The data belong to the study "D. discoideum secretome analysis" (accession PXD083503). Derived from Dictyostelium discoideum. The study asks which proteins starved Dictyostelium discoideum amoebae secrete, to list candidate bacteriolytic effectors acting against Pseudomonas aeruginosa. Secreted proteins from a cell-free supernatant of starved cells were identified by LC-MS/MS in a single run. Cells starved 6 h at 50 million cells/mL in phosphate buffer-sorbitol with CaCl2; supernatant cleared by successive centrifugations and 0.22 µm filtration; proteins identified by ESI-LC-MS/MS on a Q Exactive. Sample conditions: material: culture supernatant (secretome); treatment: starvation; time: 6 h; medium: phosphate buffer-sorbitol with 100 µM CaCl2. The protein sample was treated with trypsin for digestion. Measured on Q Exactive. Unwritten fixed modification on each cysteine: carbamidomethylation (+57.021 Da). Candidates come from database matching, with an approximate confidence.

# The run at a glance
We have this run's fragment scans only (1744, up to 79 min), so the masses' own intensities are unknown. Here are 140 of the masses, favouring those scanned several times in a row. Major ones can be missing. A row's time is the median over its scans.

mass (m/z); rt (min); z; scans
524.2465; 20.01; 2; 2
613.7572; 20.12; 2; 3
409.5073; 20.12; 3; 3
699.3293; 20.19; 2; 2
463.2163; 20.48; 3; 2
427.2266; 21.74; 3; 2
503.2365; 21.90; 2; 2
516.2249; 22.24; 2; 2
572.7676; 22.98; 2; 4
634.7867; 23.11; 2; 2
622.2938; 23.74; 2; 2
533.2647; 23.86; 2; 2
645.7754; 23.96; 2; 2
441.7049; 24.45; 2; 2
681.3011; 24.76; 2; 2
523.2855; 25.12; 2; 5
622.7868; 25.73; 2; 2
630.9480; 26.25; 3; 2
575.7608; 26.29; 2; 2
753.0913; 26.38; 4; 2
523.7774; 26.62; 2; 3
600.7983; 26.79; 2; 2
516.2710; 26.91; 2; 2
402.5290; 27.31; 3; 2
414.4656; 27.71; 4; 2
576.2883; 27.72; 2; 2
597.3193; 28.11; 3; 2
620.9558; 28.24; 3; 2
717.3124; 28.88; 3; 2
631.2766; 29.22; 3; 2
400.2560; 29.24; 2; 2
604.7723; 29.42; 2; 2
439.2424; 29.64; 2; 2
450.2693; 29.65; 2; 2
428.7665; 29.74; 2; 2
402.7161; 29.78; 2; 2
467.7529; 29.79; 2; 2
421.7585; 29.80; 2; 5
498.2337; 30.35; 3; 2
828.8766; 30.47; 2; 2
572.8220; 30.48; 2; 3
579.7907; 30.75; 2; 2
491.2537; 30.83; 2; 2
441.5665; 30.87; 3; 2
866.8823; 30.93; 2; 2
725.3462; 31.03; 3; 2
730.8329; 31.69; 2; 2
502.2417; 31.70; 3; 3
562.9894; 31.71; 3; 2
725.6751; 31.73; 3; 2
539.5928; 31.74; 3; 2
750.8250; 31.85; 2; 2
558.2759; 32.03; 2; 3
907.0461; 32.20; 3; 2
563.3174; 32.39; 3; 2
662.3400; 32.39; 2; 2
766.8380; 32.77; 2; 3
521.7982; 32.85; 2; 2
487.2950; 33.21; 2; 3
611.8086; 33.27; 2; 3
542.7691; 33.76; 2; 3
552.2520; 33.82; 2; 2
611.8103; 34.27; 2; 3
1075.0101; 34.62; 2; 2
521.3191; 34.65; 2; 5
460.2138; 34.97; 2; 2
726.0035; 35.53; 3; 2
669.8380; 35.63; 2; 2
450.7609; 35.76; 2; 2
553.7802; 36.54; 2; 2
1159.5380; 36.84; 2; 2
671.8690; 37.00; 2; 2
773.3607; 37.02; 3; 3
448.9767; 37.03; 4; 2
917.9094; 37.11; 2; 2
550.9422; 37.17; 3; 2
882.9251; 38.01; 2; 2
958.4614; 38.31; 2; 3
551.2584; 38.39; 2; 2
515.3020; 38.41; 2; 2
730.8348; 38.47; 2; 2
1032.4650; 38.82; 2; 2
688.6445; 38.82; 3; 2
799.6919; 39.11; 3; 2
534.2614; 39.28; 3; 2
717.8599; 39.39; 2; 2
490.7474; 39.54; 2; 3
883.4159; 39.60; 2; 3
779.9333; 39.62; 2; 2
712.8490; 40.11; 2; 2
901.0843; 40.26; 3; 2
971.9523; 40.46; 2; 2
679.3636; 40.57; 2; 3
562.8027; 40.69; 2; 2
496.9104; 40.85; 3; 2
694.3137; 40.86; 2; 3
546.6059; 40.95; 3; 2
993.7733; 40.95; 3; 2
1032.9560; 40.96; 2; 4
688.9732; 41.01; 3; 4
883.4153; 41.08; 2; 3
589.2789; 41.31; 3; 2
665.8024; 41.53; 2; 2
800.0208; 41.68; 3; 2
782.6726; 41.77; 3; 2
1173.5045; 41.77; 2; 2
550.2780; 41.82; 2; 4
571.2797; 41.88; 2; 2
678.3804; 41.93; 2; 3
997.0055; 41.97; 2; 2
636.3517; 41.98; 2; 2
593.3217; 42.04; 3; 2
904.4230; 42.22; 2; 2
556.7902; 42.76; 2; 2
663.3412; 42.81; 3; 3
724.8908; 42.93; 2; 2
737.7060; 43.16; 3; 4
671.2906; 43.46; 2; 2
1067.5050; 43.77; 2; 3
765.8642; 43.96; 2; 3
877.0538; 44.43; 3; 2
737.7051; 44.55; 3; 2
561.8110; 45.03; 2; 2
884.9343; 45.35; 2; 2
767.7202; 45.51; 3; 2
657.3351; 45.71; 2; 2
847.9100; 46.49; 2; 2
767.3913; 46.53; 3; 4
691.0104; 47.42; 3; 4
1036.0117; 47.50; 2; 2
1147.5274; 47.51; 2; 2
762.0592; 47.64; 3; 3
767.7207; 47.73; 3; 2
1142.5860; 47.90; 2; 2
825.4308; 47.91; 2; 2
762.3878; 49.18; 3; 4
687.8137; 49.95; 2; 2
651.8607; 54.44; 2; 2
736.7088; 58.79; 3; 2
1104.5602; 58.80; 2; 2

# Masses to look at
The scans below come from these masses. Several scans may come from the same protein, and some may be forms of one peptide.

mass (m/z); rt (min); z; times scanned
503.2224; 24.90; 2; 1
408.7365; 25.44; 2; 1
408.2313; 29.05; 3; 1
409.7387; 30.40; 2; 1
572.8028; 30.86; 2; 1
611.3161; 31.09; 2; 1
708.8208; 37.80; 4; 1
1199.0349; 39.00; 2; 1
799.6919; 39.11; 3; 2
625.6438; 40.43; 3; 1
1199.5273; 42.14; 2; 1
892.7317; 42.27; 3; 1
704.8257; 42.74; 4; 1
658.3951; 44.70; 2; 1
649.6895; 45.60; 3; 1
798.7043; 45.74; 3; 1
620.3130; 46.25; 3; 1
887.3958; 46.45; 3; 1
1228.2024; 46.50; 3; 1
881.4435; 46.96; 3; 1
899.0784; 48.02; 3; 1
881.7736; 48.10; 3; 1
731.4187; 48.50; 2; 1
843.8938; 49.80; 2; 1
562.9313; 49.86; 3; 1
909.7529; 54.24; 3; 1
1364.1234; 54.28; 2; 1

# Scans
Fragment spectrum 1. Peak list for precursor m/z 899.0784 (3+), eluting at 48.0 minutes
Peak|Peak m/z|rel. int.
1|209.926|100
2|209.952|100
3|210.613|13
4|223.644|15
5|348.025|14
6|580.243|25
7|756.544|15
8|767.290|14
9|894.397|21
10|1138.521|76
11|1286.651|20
Assigned peaks: 580.243: y5+, 894.397: y8+, 1138.521: y10+
Possible peptides:
1. QNFSTTYLCISNQPFTNVCTDGK 60%

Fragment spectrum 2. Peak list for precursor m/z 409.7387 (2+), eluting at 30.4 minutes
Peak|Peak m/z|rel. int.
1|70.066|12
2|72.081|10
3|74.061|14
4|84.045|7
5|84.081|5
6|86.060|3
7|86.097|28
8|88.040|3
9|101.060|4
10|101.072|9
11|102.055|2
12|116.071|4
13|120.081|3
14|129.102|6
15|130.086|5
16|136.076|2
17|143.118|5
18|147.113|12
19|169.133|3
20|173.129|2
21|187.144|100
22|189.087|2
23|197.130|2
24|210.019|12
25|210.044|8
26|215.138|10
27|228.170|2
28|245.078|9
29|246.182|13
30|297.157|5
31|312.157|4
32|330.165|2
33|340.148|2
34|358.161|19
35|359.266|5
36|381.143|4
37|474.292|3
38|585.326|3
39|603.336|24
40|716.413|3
Assigned peaks: nothing assigned
Possible peptides: unassigned

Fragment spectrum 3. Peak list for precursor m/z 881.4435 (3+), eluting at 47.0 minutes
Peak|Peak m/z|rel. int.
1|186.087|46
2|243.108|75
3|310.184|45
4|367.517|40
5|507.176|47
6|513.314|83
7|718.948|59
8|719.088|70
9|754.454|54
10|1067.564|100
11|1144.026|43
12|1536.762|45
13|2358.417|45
Assigned peaks: 513.314: y4+, 754.454: y6+, 186.087: b2+, 243.108: b3+
Possible peptides:
1. ANGIQLDFVSTHEYPTDIQPLQR 60%

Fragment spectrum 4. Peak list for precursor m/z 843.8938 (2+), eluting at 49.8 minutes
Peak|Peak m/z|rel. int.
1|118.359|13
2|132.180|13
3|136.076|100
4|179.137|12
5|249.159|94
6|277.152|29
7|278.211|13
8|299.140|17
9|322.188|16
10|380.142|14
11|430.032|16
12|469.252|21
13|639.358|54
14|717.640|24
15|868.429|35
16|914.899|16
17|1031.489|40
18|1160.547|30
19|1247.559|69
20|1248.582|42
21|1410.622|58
Assigned peaks: 322.188: y2+, 469.252: y3+, 639.358: y5+, 868.429: y7+, 1031.489: y8+, 1160.547: y9+, 1247.559: y10+, 1410.622: y11+, 277.152: b2+, 249.159: a2+, 380.142: int YSE, 136.076: imm Y
Possible peptides:
1. LYYSEYNDGLFFR 99%

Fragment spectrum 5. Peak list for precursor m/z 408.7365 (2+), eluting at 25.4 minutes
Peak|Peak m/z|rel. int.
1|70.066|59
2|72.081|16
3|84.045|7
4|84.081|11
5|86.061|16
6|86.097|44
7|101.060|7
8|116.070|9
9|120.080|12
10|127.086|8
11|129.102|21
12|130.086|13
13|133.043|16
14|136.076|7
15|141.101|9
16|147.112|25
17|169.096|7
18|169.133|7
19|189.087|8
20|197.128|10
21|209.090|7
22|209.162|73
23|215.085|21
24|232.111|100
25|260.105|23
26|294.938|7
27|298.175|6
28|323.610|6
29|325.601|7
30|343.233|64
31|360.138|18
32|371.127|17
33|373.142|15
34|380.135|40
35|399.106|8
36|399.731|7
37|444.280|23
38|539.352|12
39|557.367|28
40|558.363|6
Assigned peaks: 147.112: y1+, 343.233: y3+, 444.280: y4+, 557.367: y5+, 260.105: b2+, 129.102: y1-H2O+, 130.086: y1-NH3+, 539.352: y5-H2O+, 133.043: a1+, 232.111: a2+, 399.731: precursor-H2O++, 169.133: int PV-CO, 197.128: int PV, 298.175: int TPV, 70.066: imm P, 72.081: imm V, 84.081: imm K-NH3, 86.097: imm L/I
Possible peptides:
1. CVLTPVK 95%

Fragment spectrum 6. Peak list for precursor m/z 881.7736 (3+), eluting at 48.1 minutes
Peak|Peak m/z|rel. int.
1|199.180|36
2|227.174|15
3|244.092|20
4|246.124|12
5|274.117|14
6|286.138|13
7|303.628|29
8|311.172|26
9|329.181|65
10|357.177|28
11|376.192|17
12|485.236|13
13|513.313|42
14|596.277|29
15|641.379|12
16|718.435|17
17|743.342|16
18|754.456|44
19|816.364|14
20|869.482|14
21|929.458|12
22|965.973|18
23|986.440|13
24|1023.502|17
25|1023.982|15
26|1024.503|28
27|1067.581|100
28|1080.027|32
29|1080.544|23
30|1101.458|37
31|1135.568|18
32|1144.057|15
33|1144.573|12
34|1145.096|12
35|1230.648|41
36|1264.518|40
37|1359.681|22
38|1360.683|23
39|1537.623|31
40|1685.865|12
Assigned peaks: 513.313: y4+, 641.379: y5+, 754.456: y6+, 869.482: y7+, 1067.581: y9+, 1230.648: y10+, 1359.681: y11+, 965.973: y16++, 1023.502: y17++, 1080.027: y18++, 1144.057: y19++, 244.092: b3+, 357.177: b4+, 485.236: b5+, 1135.568: y19-NH3++, 329.181: a4+, 286.138: int N[Deamidated]GI, 1360.683: y11+ M+1
Possible peptides:
1. AN[Deamidated]GIQLDFVSTHEYPTDIQPLQR 95%

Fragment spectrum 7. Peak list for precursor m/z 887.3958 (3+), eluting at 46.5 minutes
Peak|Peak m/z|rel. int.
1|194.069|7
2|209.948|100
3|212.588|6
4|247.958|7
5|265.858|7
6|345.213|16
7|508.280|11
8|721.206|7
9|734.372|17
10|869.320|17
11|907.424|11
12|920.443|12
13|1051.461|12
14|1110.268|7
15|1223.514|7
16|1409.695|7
Assigned peaks: 345.213: y3+, 508.280: y4+, 734.372: y6+, 920.443: y8+, 1051.461: y9+, 869.320: b7+
Possible peptides:
1. IDHDNCNPIATWTAMGEPEYPTK 90%

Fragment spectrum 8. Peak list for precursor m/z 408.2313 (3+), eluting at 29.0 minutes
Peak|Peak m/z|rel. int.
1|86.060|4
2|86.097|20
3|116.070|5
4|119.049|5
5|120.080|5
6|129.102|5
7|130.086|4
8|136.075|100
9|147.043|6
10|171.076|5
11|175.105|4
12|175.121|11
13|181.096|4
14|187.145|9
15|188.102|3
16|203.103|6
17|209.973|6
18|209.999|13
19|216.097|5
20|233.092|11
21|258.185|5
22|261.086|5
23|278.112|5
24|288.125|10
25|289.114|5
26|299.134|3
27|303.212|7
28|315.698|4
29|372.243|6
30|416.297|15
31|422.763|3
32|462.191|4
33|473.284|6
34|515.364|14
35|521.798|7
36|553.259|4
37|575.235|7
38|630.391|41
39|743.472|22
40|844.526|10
Assigned peaks: 175.121: y1+, 303.212: y2+, 416.297: y3+, 515.364: y4+, 258.185: y4++, 630.391: y5+, 315.698: y5++, 743.472: y6+, 372.243: y6++, 844.526: y7+, 422.763: y7++, 473.284: y8++, 278.112: b2+, 521.798: y9-NH3++, 261.086: b2-NH3+, 462.191: b4-H2O+, 175.105: int TT-CO, 188.102: int NT-CO, 203.103: int TT, 216.097: int NT, 86.097: imm L/I, 136.075: imm Y
Possible peptides:
1. YNTTIDVIKR 99%

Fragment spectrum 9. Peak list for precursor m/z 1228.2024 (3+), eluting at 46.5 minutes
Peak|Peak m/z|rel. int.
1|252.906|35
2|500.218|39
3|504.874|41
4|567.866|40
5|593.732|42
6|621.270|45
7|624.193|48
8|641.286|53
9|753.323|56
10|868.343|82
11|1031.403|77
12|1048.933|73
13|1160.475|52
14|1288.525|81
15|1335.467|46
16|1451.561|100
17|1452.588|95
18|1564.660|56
Assigned peaks: 753.323: y6+, 868.343: y7+, 1031.403: y8+, 1288.525: y10+, 1451.561: y11+, 1564.660: y12+, 1048.933: y17++, 641.286: b5+
Possible peptides:
1. TNYYVYQSNQPEVPANSYIYEQYDSTCETR 90%

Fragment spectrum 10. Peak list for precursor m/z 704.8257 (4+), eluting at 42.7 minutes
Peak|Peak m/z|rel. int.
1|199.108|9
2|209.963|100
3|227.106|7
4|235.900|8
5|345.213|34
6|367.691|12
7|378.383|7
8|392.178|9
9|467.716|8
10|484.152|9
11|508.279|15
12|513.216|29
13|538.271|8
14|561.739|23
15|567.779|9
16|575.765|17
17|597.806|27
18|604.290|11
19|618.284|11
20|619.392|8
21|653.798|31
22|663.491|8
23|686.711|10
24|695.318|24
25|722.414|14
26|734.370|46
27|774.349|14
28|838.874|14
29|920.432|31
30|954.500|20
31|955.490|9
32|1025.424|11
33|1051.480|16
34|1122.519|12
Against scan 7, the neutral mass is about 156.11 Da heavier. Shared peaks include that scan's y3+, y4+, y6+, y8+ and y9+. Shifted by that mass: scan 7's b7+ to 1025.424 (b8+ here).
Assigned peaks: 345.213: y3+, 508.279: y4+, 734.370: y6+, 367.691: y6++, 920.432: y8+, 1051.480: y9+, 1122.519: y10+, 1025.424: b8+, 513.216: b8++, 561.739: b9++, 618.284: b10++, 653.798: b11++, 695.318: b12-H2O++, 838.874: b14-H2O++, 199.108: int PT
Possible peptides:
1. RIDHDNCNPIATWTAMGEPEYPTK 90%

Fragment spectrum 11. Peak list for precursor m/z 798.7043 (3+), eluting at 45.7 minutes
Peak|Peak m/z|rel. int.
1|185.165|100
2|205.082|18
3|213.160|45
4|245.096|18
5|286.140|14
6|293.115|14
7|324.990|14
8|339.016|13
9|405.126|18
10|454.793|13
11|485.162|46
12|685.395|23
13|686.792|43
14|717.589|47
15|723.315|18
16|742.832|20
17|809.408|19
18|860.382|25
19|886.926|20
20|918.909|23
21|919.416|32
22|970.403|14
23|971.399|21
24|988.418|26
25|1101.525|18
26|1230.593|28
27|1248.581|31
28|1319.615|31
Assigned peaks: 723.315: y5+, 860.382: y6+, 988.418: y7+, 1101.525: y8+, 1248.581: y9+, 1319.615: y10+, 918.909: y14++, 213.160: b2+, 970.403: y7-H2O+, 971.399: y7-NH3+, 1230.593: y9-H2O+, 185.165: a2+, 245.096: int PM[Oxidation], 405.126: int PM[Oxidation]C, 919.416: y14++ M+1
Possible peptides:
1. VITDEPM[Oxidation]CLAFIQHCEWTK 90%

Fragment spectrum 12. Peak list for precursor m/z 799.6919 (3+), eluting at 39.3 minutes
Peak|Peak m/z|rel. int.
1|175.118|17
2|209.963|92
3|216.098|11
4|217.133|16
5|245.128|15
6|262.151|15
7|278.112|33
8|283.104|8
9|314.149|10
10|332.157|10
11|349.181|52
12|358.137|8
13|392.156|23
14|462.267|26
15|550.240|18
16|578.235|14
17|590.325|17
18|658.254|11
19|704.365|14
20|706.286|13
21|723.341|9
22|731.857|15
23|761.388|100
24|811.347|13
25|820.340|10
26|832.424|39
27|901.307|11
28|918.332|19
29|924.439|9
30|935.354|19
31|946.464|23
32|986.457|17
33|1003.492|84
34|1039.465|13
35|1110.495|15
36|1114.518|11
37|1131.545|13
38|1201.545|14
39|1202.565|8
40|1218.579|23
Assigned peaks: 175.118: y1+, 262.151: y2+, 349.181: y3+, 462.267: y4+, 590.325: y5+, 704.365: y6+, 761.388: y7+, 832.424: y8+, 946.464: y9+, 1003.492: y10+, 1131.545: y11+, 1218.579: y12+, 731.857: y14++, 278.112: b2+, 392.156: b3+, 578.235: b4+, 706.286: b5+, 820.340: b6+, 935.354: b7+, 245.128: y2-NH3+, 332.157: y3-NH3+, 986.457: y10-NH3+, 1114.518: y11-NH3+, 1201.545: y12-NH3+, 723.341: y14-NH3++, 918.332: b7-NH3+, 550.240: a4+, 216.098: int SQ, 358.137: int QND
Possible peptides:
1. YNNWQNDPFSQGNAGNQISSR 99%

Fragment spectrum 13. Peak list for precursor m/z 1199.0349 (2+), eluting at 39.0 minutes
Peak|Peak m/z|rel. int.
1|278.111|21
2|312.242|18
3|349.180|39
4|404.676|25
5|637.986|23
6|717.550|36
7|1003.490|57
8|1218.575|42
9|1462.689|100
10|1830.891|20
The same neutral mass as scan 12, at another charge and at about the same time. Recurring here: scan 12's b2+, y3+, y10+ and y12+.
Assigned peaks: 349.180: y3+, 1003.490: y10+, 1218.575: y12+, 1462.689: y14+, 278.111: b2+
Possible peptides:
1. YNNWQNDPFSQGNAGNQISSR 90%

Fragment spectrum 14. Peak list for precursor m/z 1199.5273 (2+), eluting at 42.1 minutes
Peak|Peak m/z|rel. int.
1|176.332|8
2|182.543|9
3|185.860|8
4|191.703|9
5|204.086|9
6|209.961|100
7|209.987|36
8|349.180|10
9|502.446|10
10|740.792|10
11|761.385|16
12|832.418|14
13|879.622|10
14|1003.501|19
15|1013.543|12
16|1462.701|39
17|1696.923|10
Assigned peaks: 349.180: y3+, 761.385: y7+, 832.418: y8+, 1003.501: y10+, 1462.701: y14+
Possible peptides:
1. YN[Deamidated]NWQNDPFSQGNAGNQISSR 30%
2. YNNWQN[Deamidated]DPFSQGNAGNQISSR 20%
3. YNN[Deamidated]WQNDPFSQGNAGNQISSR 20%
4. YNNWQNDPFSQGNAGNQISSR with an M+1 precursor 10%
The extra dalton could be deamidation or an isotope peak.

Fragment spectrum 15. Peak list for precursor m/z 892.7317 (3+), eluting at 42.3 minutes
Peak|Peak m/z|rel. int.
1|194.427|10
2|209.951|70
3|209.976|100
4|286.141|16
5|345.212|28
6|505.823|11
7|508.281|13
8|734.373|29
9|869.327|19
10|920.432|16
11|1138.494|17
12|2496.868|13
Compared with scan 7, this peptide measures about 16.01 Da heavier. Shared peaks include scan 7's b7+, y3+, y4+, y6+ and y8+.
Assigned peaks: 345.212: y3+, 508.281: y4+, 734.373: y6+, 920.432: y8+, 1138.494: y10+, 869.327: b7+
Possible peptides:
1. IDHDNCNPIATWTAM[Oxidation]GEPEYPTK 90%

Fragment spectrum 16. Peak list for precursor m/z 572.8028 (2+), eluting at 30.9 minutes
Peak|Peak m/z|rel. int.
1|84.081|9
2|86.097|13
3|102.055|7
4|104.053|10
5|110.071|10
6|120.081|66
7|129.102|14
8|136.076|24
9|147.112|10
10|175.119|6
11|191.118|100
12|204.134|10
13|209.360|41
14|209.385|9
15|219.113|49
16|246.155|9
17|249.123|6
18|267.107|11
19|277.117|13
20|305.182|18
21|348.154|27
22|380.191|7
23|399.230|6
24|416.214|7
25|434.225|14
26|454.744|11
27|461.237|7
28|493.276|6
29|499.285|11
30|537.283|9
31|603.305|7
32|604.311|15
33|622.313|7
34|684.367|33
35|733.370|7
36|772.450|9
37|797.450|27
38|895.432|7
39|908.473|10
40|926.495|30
Assigned peaks: 147.112: y1+, 204.134: y2+, 305.182: y3+, 434.225: y4+, 684.367: y6+, 797.450: y7+, 399.230: y7++, 926.495: y8+, 537.283: y9++, 219.113: b2+, 348.154: b3+, 461.237: b4+, 129.102: y1-H2O+, 416.214: y4-H2O+, 908.473: y8-H2O+, 454.744: y8-H2O++, 191.118: a2+, 249.123: int FE-CO, 267.107: int HE, 277.117: int FE, 380.191: int LHE, 493.276: int ELLH, 84.081: imm K-NH3, 86.097: imm L/I, 102.055: imm E, 110.071: imm H, 120.081: imm F
Possible peptides:
1. AFELLHETGK 99%

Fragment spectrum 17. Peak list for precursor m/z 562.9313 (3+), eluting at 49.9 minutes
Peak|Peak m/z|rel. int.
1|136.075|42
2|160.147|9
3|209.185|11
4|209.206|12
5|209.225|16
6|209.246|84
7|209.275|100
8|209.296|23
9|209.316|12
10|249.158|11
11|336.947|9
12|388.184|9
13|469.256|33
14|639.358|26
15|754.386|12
Assigned peaks: 469.256: y3+, 639.358: y5+, 754.386: y6+, 249.158: a2+, 136.075: imm Y
Possible peptides:
1. LYYSEYNDGLFFR 90%

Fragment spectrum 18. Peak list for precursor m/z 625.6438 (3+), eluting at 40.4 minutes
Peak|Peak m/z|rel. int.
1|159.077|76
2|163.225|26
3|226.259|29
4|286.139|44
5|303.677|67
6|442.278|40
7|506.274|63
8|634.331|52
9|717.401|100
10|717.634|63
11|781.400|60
Assigned peaks: 506.274: y4+, 634.331: y5+, 781.400: y6+, 442.278: y4-CH4SO+, 717.401: y6-CH4SO+, 159.077: a2+
Possible peptides:
1. DANNIHSLTQFQAM[Oxidation]LR 60%

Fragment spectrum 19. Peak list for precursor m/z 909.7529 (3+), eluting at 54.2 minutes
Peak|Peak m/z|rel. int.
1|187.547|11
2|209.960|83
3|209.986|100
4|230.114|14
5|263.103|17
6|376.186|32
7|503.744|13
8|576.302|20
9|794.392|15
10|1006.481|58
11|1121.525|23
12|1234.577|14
Assigned peaks: 794.392: y8+, 1006.481: y10+, 503.744: y10++, 1121.525: y11+, 1234.577: y12+, 263.103: b2+, 376.186: b3+, 576.302: b5+
Possible peptides:
1. FDLVTADDPNNQYLDPDAFGGIDSK 90%

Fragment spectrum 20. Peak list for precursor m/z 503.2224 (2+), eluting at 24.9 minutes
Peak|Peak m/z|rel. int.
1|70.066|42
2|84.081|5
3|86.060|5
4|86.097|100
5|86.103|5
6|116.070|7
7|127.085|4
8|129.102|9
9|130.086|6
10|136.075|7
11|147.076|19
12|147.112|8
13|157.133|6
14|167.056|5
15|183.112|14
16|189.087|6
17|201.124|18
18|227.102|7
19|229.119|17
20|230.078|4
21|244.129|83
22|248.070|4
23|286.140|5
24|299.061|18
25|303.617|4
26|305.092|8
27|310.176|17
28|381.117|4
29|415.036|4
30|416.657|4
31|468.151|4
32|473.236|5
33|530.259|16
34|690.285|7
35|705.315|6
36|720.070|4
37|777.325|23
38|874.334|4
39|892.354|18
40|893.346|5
Assigned peaks: 147.112: y1+, 310.176: y2+, 473.236: y3+, 530.259: y4+, 690.285: y5+, 777.325: y6+, 892.354: y7+, 229.119: b2+, 129.102: y1-H2O+, 130.086: y1-NH3+, 874.334: y7-H2O+, 201.124: a2+, 248.070: int SC, 305.092: int SCG, 468.151: int SCGY, 84.081: imm K-NH3, 86.097: imm L/I, 136.075: imm Y
Possible peptides:
1. LDSCGYYK 99%

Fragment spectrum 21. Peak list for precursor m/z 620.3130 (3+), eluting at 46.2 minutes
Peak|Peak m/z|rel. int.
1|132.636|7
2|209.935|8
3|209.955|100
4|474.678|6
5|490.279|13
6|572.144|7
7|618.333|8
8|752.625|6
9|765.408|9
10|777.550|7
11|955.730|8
Assigned peaks: 490.279: y4+, 618.333: y5+, 765.408: y6+
Possible peptides:
1. DANNIHSLTQFQAMLR 60%

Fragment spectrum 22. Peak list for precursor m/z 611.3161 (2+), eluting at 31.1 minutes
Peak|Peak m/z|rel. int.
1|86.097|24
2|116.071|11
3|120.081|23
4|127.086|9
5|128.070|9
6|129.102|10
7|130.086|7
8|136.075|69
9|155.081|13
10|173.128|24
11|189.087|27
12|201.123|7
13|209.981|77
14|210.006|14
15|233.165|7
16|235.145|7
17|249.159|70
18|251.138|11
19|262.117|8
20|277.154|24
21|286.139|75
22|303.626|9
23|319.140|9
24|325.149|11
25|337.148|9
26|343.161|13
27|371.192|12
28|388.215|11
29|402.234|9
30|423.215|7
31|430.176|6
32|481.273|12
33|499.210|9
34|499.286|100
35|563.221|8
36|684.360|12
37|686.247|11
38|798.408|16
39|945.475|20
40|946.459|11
Assigned peaks: 402.234: y4+, 499.286: y5+, 684.360: y7+, 798.408: y8+, 945.475: y9+, 277.154: b2+, 129.102: y1-H2O+, 130.086: y1-NH3+, 481.273: y5-H2O+, 249.159: a2+, 262.117: int FN, 319.140: int FNG, 86.097: imm L/I, 120.081: imm F, 136.075: imm Y
Possible peptides:
1. YLFNGQPPASK 99%

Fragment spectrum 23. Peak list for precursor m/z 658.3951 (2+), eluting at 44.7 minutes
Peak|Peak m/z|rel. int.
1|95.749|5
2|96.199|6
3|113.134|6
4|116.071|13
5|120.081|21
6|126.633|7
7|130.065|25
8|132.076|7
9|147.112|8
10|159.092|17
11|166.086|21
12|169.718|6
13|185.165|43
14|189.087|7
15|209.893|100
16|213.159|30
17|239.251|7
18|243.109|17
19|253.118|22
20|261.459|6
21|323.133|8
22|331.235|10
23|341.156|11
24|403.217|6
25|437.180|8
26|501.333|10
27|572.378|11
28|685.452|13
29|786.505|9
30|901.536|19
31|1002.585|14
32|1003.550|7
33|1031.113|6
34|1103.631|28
Assigned peaks: 147.112: y1+, 331.235: y3+, 501.333: y5+, 572.378: y6+, 685.452: y7+, 786.505: y8+, 901.536: y9+, 1002.585: y10+, 1103.631: y11+, 213.159: b2+, 185.165: a2+
Possible peptides:
1. VLTTDTLAGIAIK 99%

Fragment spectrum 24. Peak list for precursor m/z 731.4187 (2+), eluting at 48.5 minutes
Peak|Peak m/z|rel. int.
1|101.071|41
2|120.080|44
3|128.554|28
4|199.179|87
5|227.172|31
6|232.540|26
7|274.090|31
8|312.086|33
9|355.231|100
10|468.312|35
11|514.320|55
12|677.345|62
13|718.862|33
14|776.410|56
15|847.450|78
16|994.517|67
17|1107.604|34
Assigned peaks: 677.345: y6+, 776.410: y7+, 847.450: y8+, 994.517: y9+, 1107.604: y10+, 227.172: b2+, 355.231: b3+, 468.312: b4+, 199.179: a2+, 101.071: imm Q, 120.080: imm F
Possible peptides:
1. LIQLFAVSENISK 99%

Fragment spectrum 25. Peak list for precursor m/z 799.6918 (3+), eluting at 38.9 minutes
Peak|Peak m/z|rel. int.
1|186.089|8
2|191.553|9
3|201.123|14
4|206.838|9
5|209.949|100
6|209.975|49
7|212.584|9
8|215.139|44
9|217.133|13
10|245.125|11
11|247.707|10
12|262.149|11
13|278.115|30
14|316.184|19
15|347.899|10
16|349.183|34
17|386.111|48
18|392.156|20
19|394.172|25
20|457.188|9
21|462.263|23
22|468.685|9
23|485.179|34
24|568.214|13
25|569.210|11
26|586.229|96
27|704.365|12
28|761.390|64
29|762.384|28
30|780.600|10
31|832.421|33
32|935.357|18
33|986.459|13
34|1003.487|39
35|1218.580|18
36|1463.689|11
The same precursor as scan 12 and at about the same time. Shared peaks include that scan's y2+, y3+, y4+, y6+, y7+, y8+, y10+ and y12+.
Assigned peaks: 262.149: y2+, 349.183: y3+, 462.263: y4+, 704.365: y6+, 761.390: y7+, 832.421: y8+, 1003.487: y10+, 1218.580: y12+, 278.115: b2+, 392.156: b3+, 935.357: b7+, 245.125: y2-NH3+, 986.459: y10-NH3+
Possible peptides:
1. YNNWQNDPFSQGNAGNQISSR 99%

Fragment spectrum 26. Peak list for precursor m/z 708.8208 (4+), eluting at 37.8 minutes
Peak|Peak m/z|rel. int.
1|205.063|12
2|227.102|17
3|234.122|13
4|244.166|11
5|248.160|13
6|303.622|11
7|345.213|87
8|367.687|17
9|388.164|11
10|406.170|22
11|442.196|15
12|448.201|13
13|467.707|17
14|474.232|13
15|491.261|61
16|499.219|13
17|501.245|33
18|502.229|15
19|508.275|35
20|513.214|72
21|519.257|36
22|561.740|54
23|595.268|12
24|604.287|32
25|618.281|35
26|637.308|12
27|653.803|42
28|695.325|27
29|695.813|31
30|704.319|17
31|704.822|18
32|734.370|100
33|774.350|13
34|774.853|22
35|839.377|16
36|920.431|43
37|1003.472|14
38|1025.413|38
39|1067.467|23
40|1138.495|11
Against scan 10, the neutral mass is about 15.98 Da heavier. The peaks in common include that scan's b9++, b10++, b11++, y3+, y4+, y6+, y6++ and y8+. Shifted by that mass: scan 10's y9+ to 1067.467, y10+ to 1138.495.
Assigned peaks: 248.160: y2+, 345.213: y3+, 508.275: y4+, 734.370: y6+, 367.687: y6++, 920.431: y8+, 1067.467: y9+, 1138.495: y10+, 637.308: b5+, 1025.413: b8+, 513.214: b8++, 561.740: b9++, 618.281: b10++, 653.803: b11++, 704.319: b12++, 1003.472: y9-CH4SO+, 695.325: b12-H2O++, 695.813: b12-NH3++, 839.377: b14-NH3++, 205.063: int M[Oxidation]G, 227.102: int EP, 704.822: b12++ M+1
Possible peptides:
1. RIDHDNCNPIATWTAM[Oxidation]GEPEYPTK 99%

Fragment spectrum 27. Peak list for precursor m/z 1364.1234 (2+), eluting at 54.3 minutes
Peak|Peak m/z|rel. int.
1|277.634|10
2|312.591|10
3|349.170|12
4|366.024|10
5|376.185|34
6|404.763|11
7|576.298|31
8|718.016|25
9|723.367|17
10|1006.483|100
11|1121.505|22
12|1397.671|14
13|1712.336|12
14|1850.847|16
Same neutral mass as scan 19, at another charge and at about the same time. Recurring here: scan 19's b3+, b5+, y10+ and y11+.
Assigned peaks: 349.170: y3+, 723.367: y7+, 1006.483: y10+, 1121.505: y11+, 1850.847: y17+, 376.185: b3+, 576.298: b5+
Possible peptides:
1. FDLVTADDPNNQYLDPDAFGGIDSK 90%

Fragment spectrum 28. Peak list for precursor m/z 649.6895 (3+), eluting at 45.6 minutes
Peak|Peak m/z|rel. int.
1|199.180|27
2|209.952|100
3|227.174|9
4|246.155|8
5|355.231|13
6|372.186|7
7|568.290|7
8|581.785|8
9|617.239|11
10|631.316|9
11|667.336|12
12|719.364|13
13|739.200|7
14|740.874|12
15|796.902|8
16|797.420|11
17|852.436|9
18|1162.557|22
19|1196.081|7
Against scan 24, the neutral mass is about 485.22 Da heavier. Shared peaks include scan 24's b2+ and b3+. Shifted by that mass: scan 24's y6+ to 1162.557 (y10+ here).
Assigned peaks: 246.155: y2+, 719.364: y6+, 1162.557: y10+, 581.785: y10++, 631.316: y11++, 796.902: y14++, 227.174: b2+, 355.231: b3+, 852.436: y15-NH3++, 199.180: a2+
Possible peptides:
1. LIQLFAVSENISKEEAR 90%

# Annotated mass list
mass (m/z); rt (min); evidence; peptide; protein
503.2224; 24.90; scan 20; LDSCGYYK; Uncharacterized protein (Q54I85)
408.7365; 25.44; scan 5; CVLTPVK; Uncharacterized protein (Q54I85)
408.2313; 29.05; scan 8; YNTTIDVIKR; PH domain-containing protein (Q54BF7)
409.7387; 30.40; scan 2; unknown; -
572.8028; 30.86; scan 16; AFELLHETGK; Beta-xylosidase-like protein (Q54J53)
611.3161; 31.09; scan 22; YLFNGQPPASK; plbA
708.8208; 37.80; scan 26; RIDHDNCNPIATWTAM[Oxidation]GEPEYPTK; Beta-xylosidase-like protein (Q54J53)
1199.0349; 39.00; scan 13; YNNWQNDPFSQGNAGNQISSR; plbA
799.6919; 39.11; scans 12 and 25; YNNWQNDPFSQGNAGNQISSR; plbA
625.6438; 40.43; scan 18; DANNIHSLTQFQAM[Oxidation]LR (uncertain); plbA, if the peptide is right
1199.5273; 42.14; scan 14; YN[Deamidated]NWQNDPFSQGNAGNQISSR (uncertain); plbA
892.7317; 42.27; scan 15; IDHDNCNPIATWTAM[Oxidation]GEPEYPTK; Beta-xylosidase-like protein (Q54J53)
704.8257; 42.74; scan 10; RIDHDNCNPIATWTAMGEPEYPTK; Beta-xylosidase-like protein (Q54J53)
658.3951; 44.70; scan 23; VLTTDTLAGIAIK; PH domain-containing protein (Q54BF7)
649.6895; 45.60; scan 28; LIQLFAVSENISKEEAR; PH domain-containing protein (Q54BF7)
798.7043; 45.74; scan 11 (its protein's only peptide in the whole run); VITDEPM[Oxidation]CLAFIQHCEWTK; DDB_G0272238 (rests on one peptide)
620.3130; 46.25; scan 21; DANNIHSLTQFQAMLR (uncertain); plbA, if the peptide is right
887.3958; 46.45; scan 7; IDHDNCNPIATWTAMGEPEYPTK; Beta-xylosidase-like protein (Q54J53)
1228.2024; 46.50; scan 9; TNYYVYQSNQPEVPANSYIYEQYDSTCETR; Uncharacterized protein (Q54I85)
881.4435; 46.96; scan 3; ANGIQLDFVSTHEYPTDIQPLQR (uncertain); Beta-xylosidase-like protein (Q54J53), if the peptide is right
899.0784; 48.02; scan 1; QNFSTTYLCISNQPFTNVCTDGK (uncertain); Uncharacterized protein (Q54I85), if the peptide is right
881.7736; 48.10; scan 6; AN[Deamidated]GIQLDFVSTHEYPTDIQPLQR; Beta-xylosidase-like protein (Q54J53)
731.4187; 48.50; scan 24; LIQLFAVSENISK; PH domain-containing protein (Q54BF7)
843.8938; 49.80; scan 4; LYYSEYNDGLFFR; Beta-xylosidase-like protein (Q54J53)
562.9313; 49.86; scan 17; LYYSEYNDGLFFR; Beta-xylosidase-like protein (Q54J53)
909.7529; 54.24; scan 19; FDLVTADDPNNQYLDPDAFGGIDSK; plbA
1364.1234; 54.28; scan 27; FDLVTADDPNNQYLDPDAFGGIDSK; plbA

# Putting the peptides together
- Scans 4, 6, 7, 10, 15, 16, 17 and 26: 5 peptides of Beta-xylosidase-like protein (DDB_G0288289, Q54J53). These scans cover residues 237-259, 279-291, 353-362 and 422-445 of its 490 residues. Scan 3 may belong here too.
- Scans 5, 9 and 20: 3 peptides of Uncharacterized protein (DDB_G0288931, Q54I85). These scans cover residues 86-93, 97-126 and 166-172 of its 187 residues. Scan 1 may belong here too.
- Scans 8, 23, 24 and 28: 4 peptides of PH domain-containing protein (DDB_G0293644, Q54BF7). These scans cover residues 345-367 and 411-427 of its 457 residues.
- Scans 12, 13, 14, 19, 22, 25 and 27: 3 peptides of Phospholipase B-like protein A (plbA, Q550U9). These scans cover residues 262-272 and 455-500 of its 574 residues. Scans 18 and 21 may belong here too.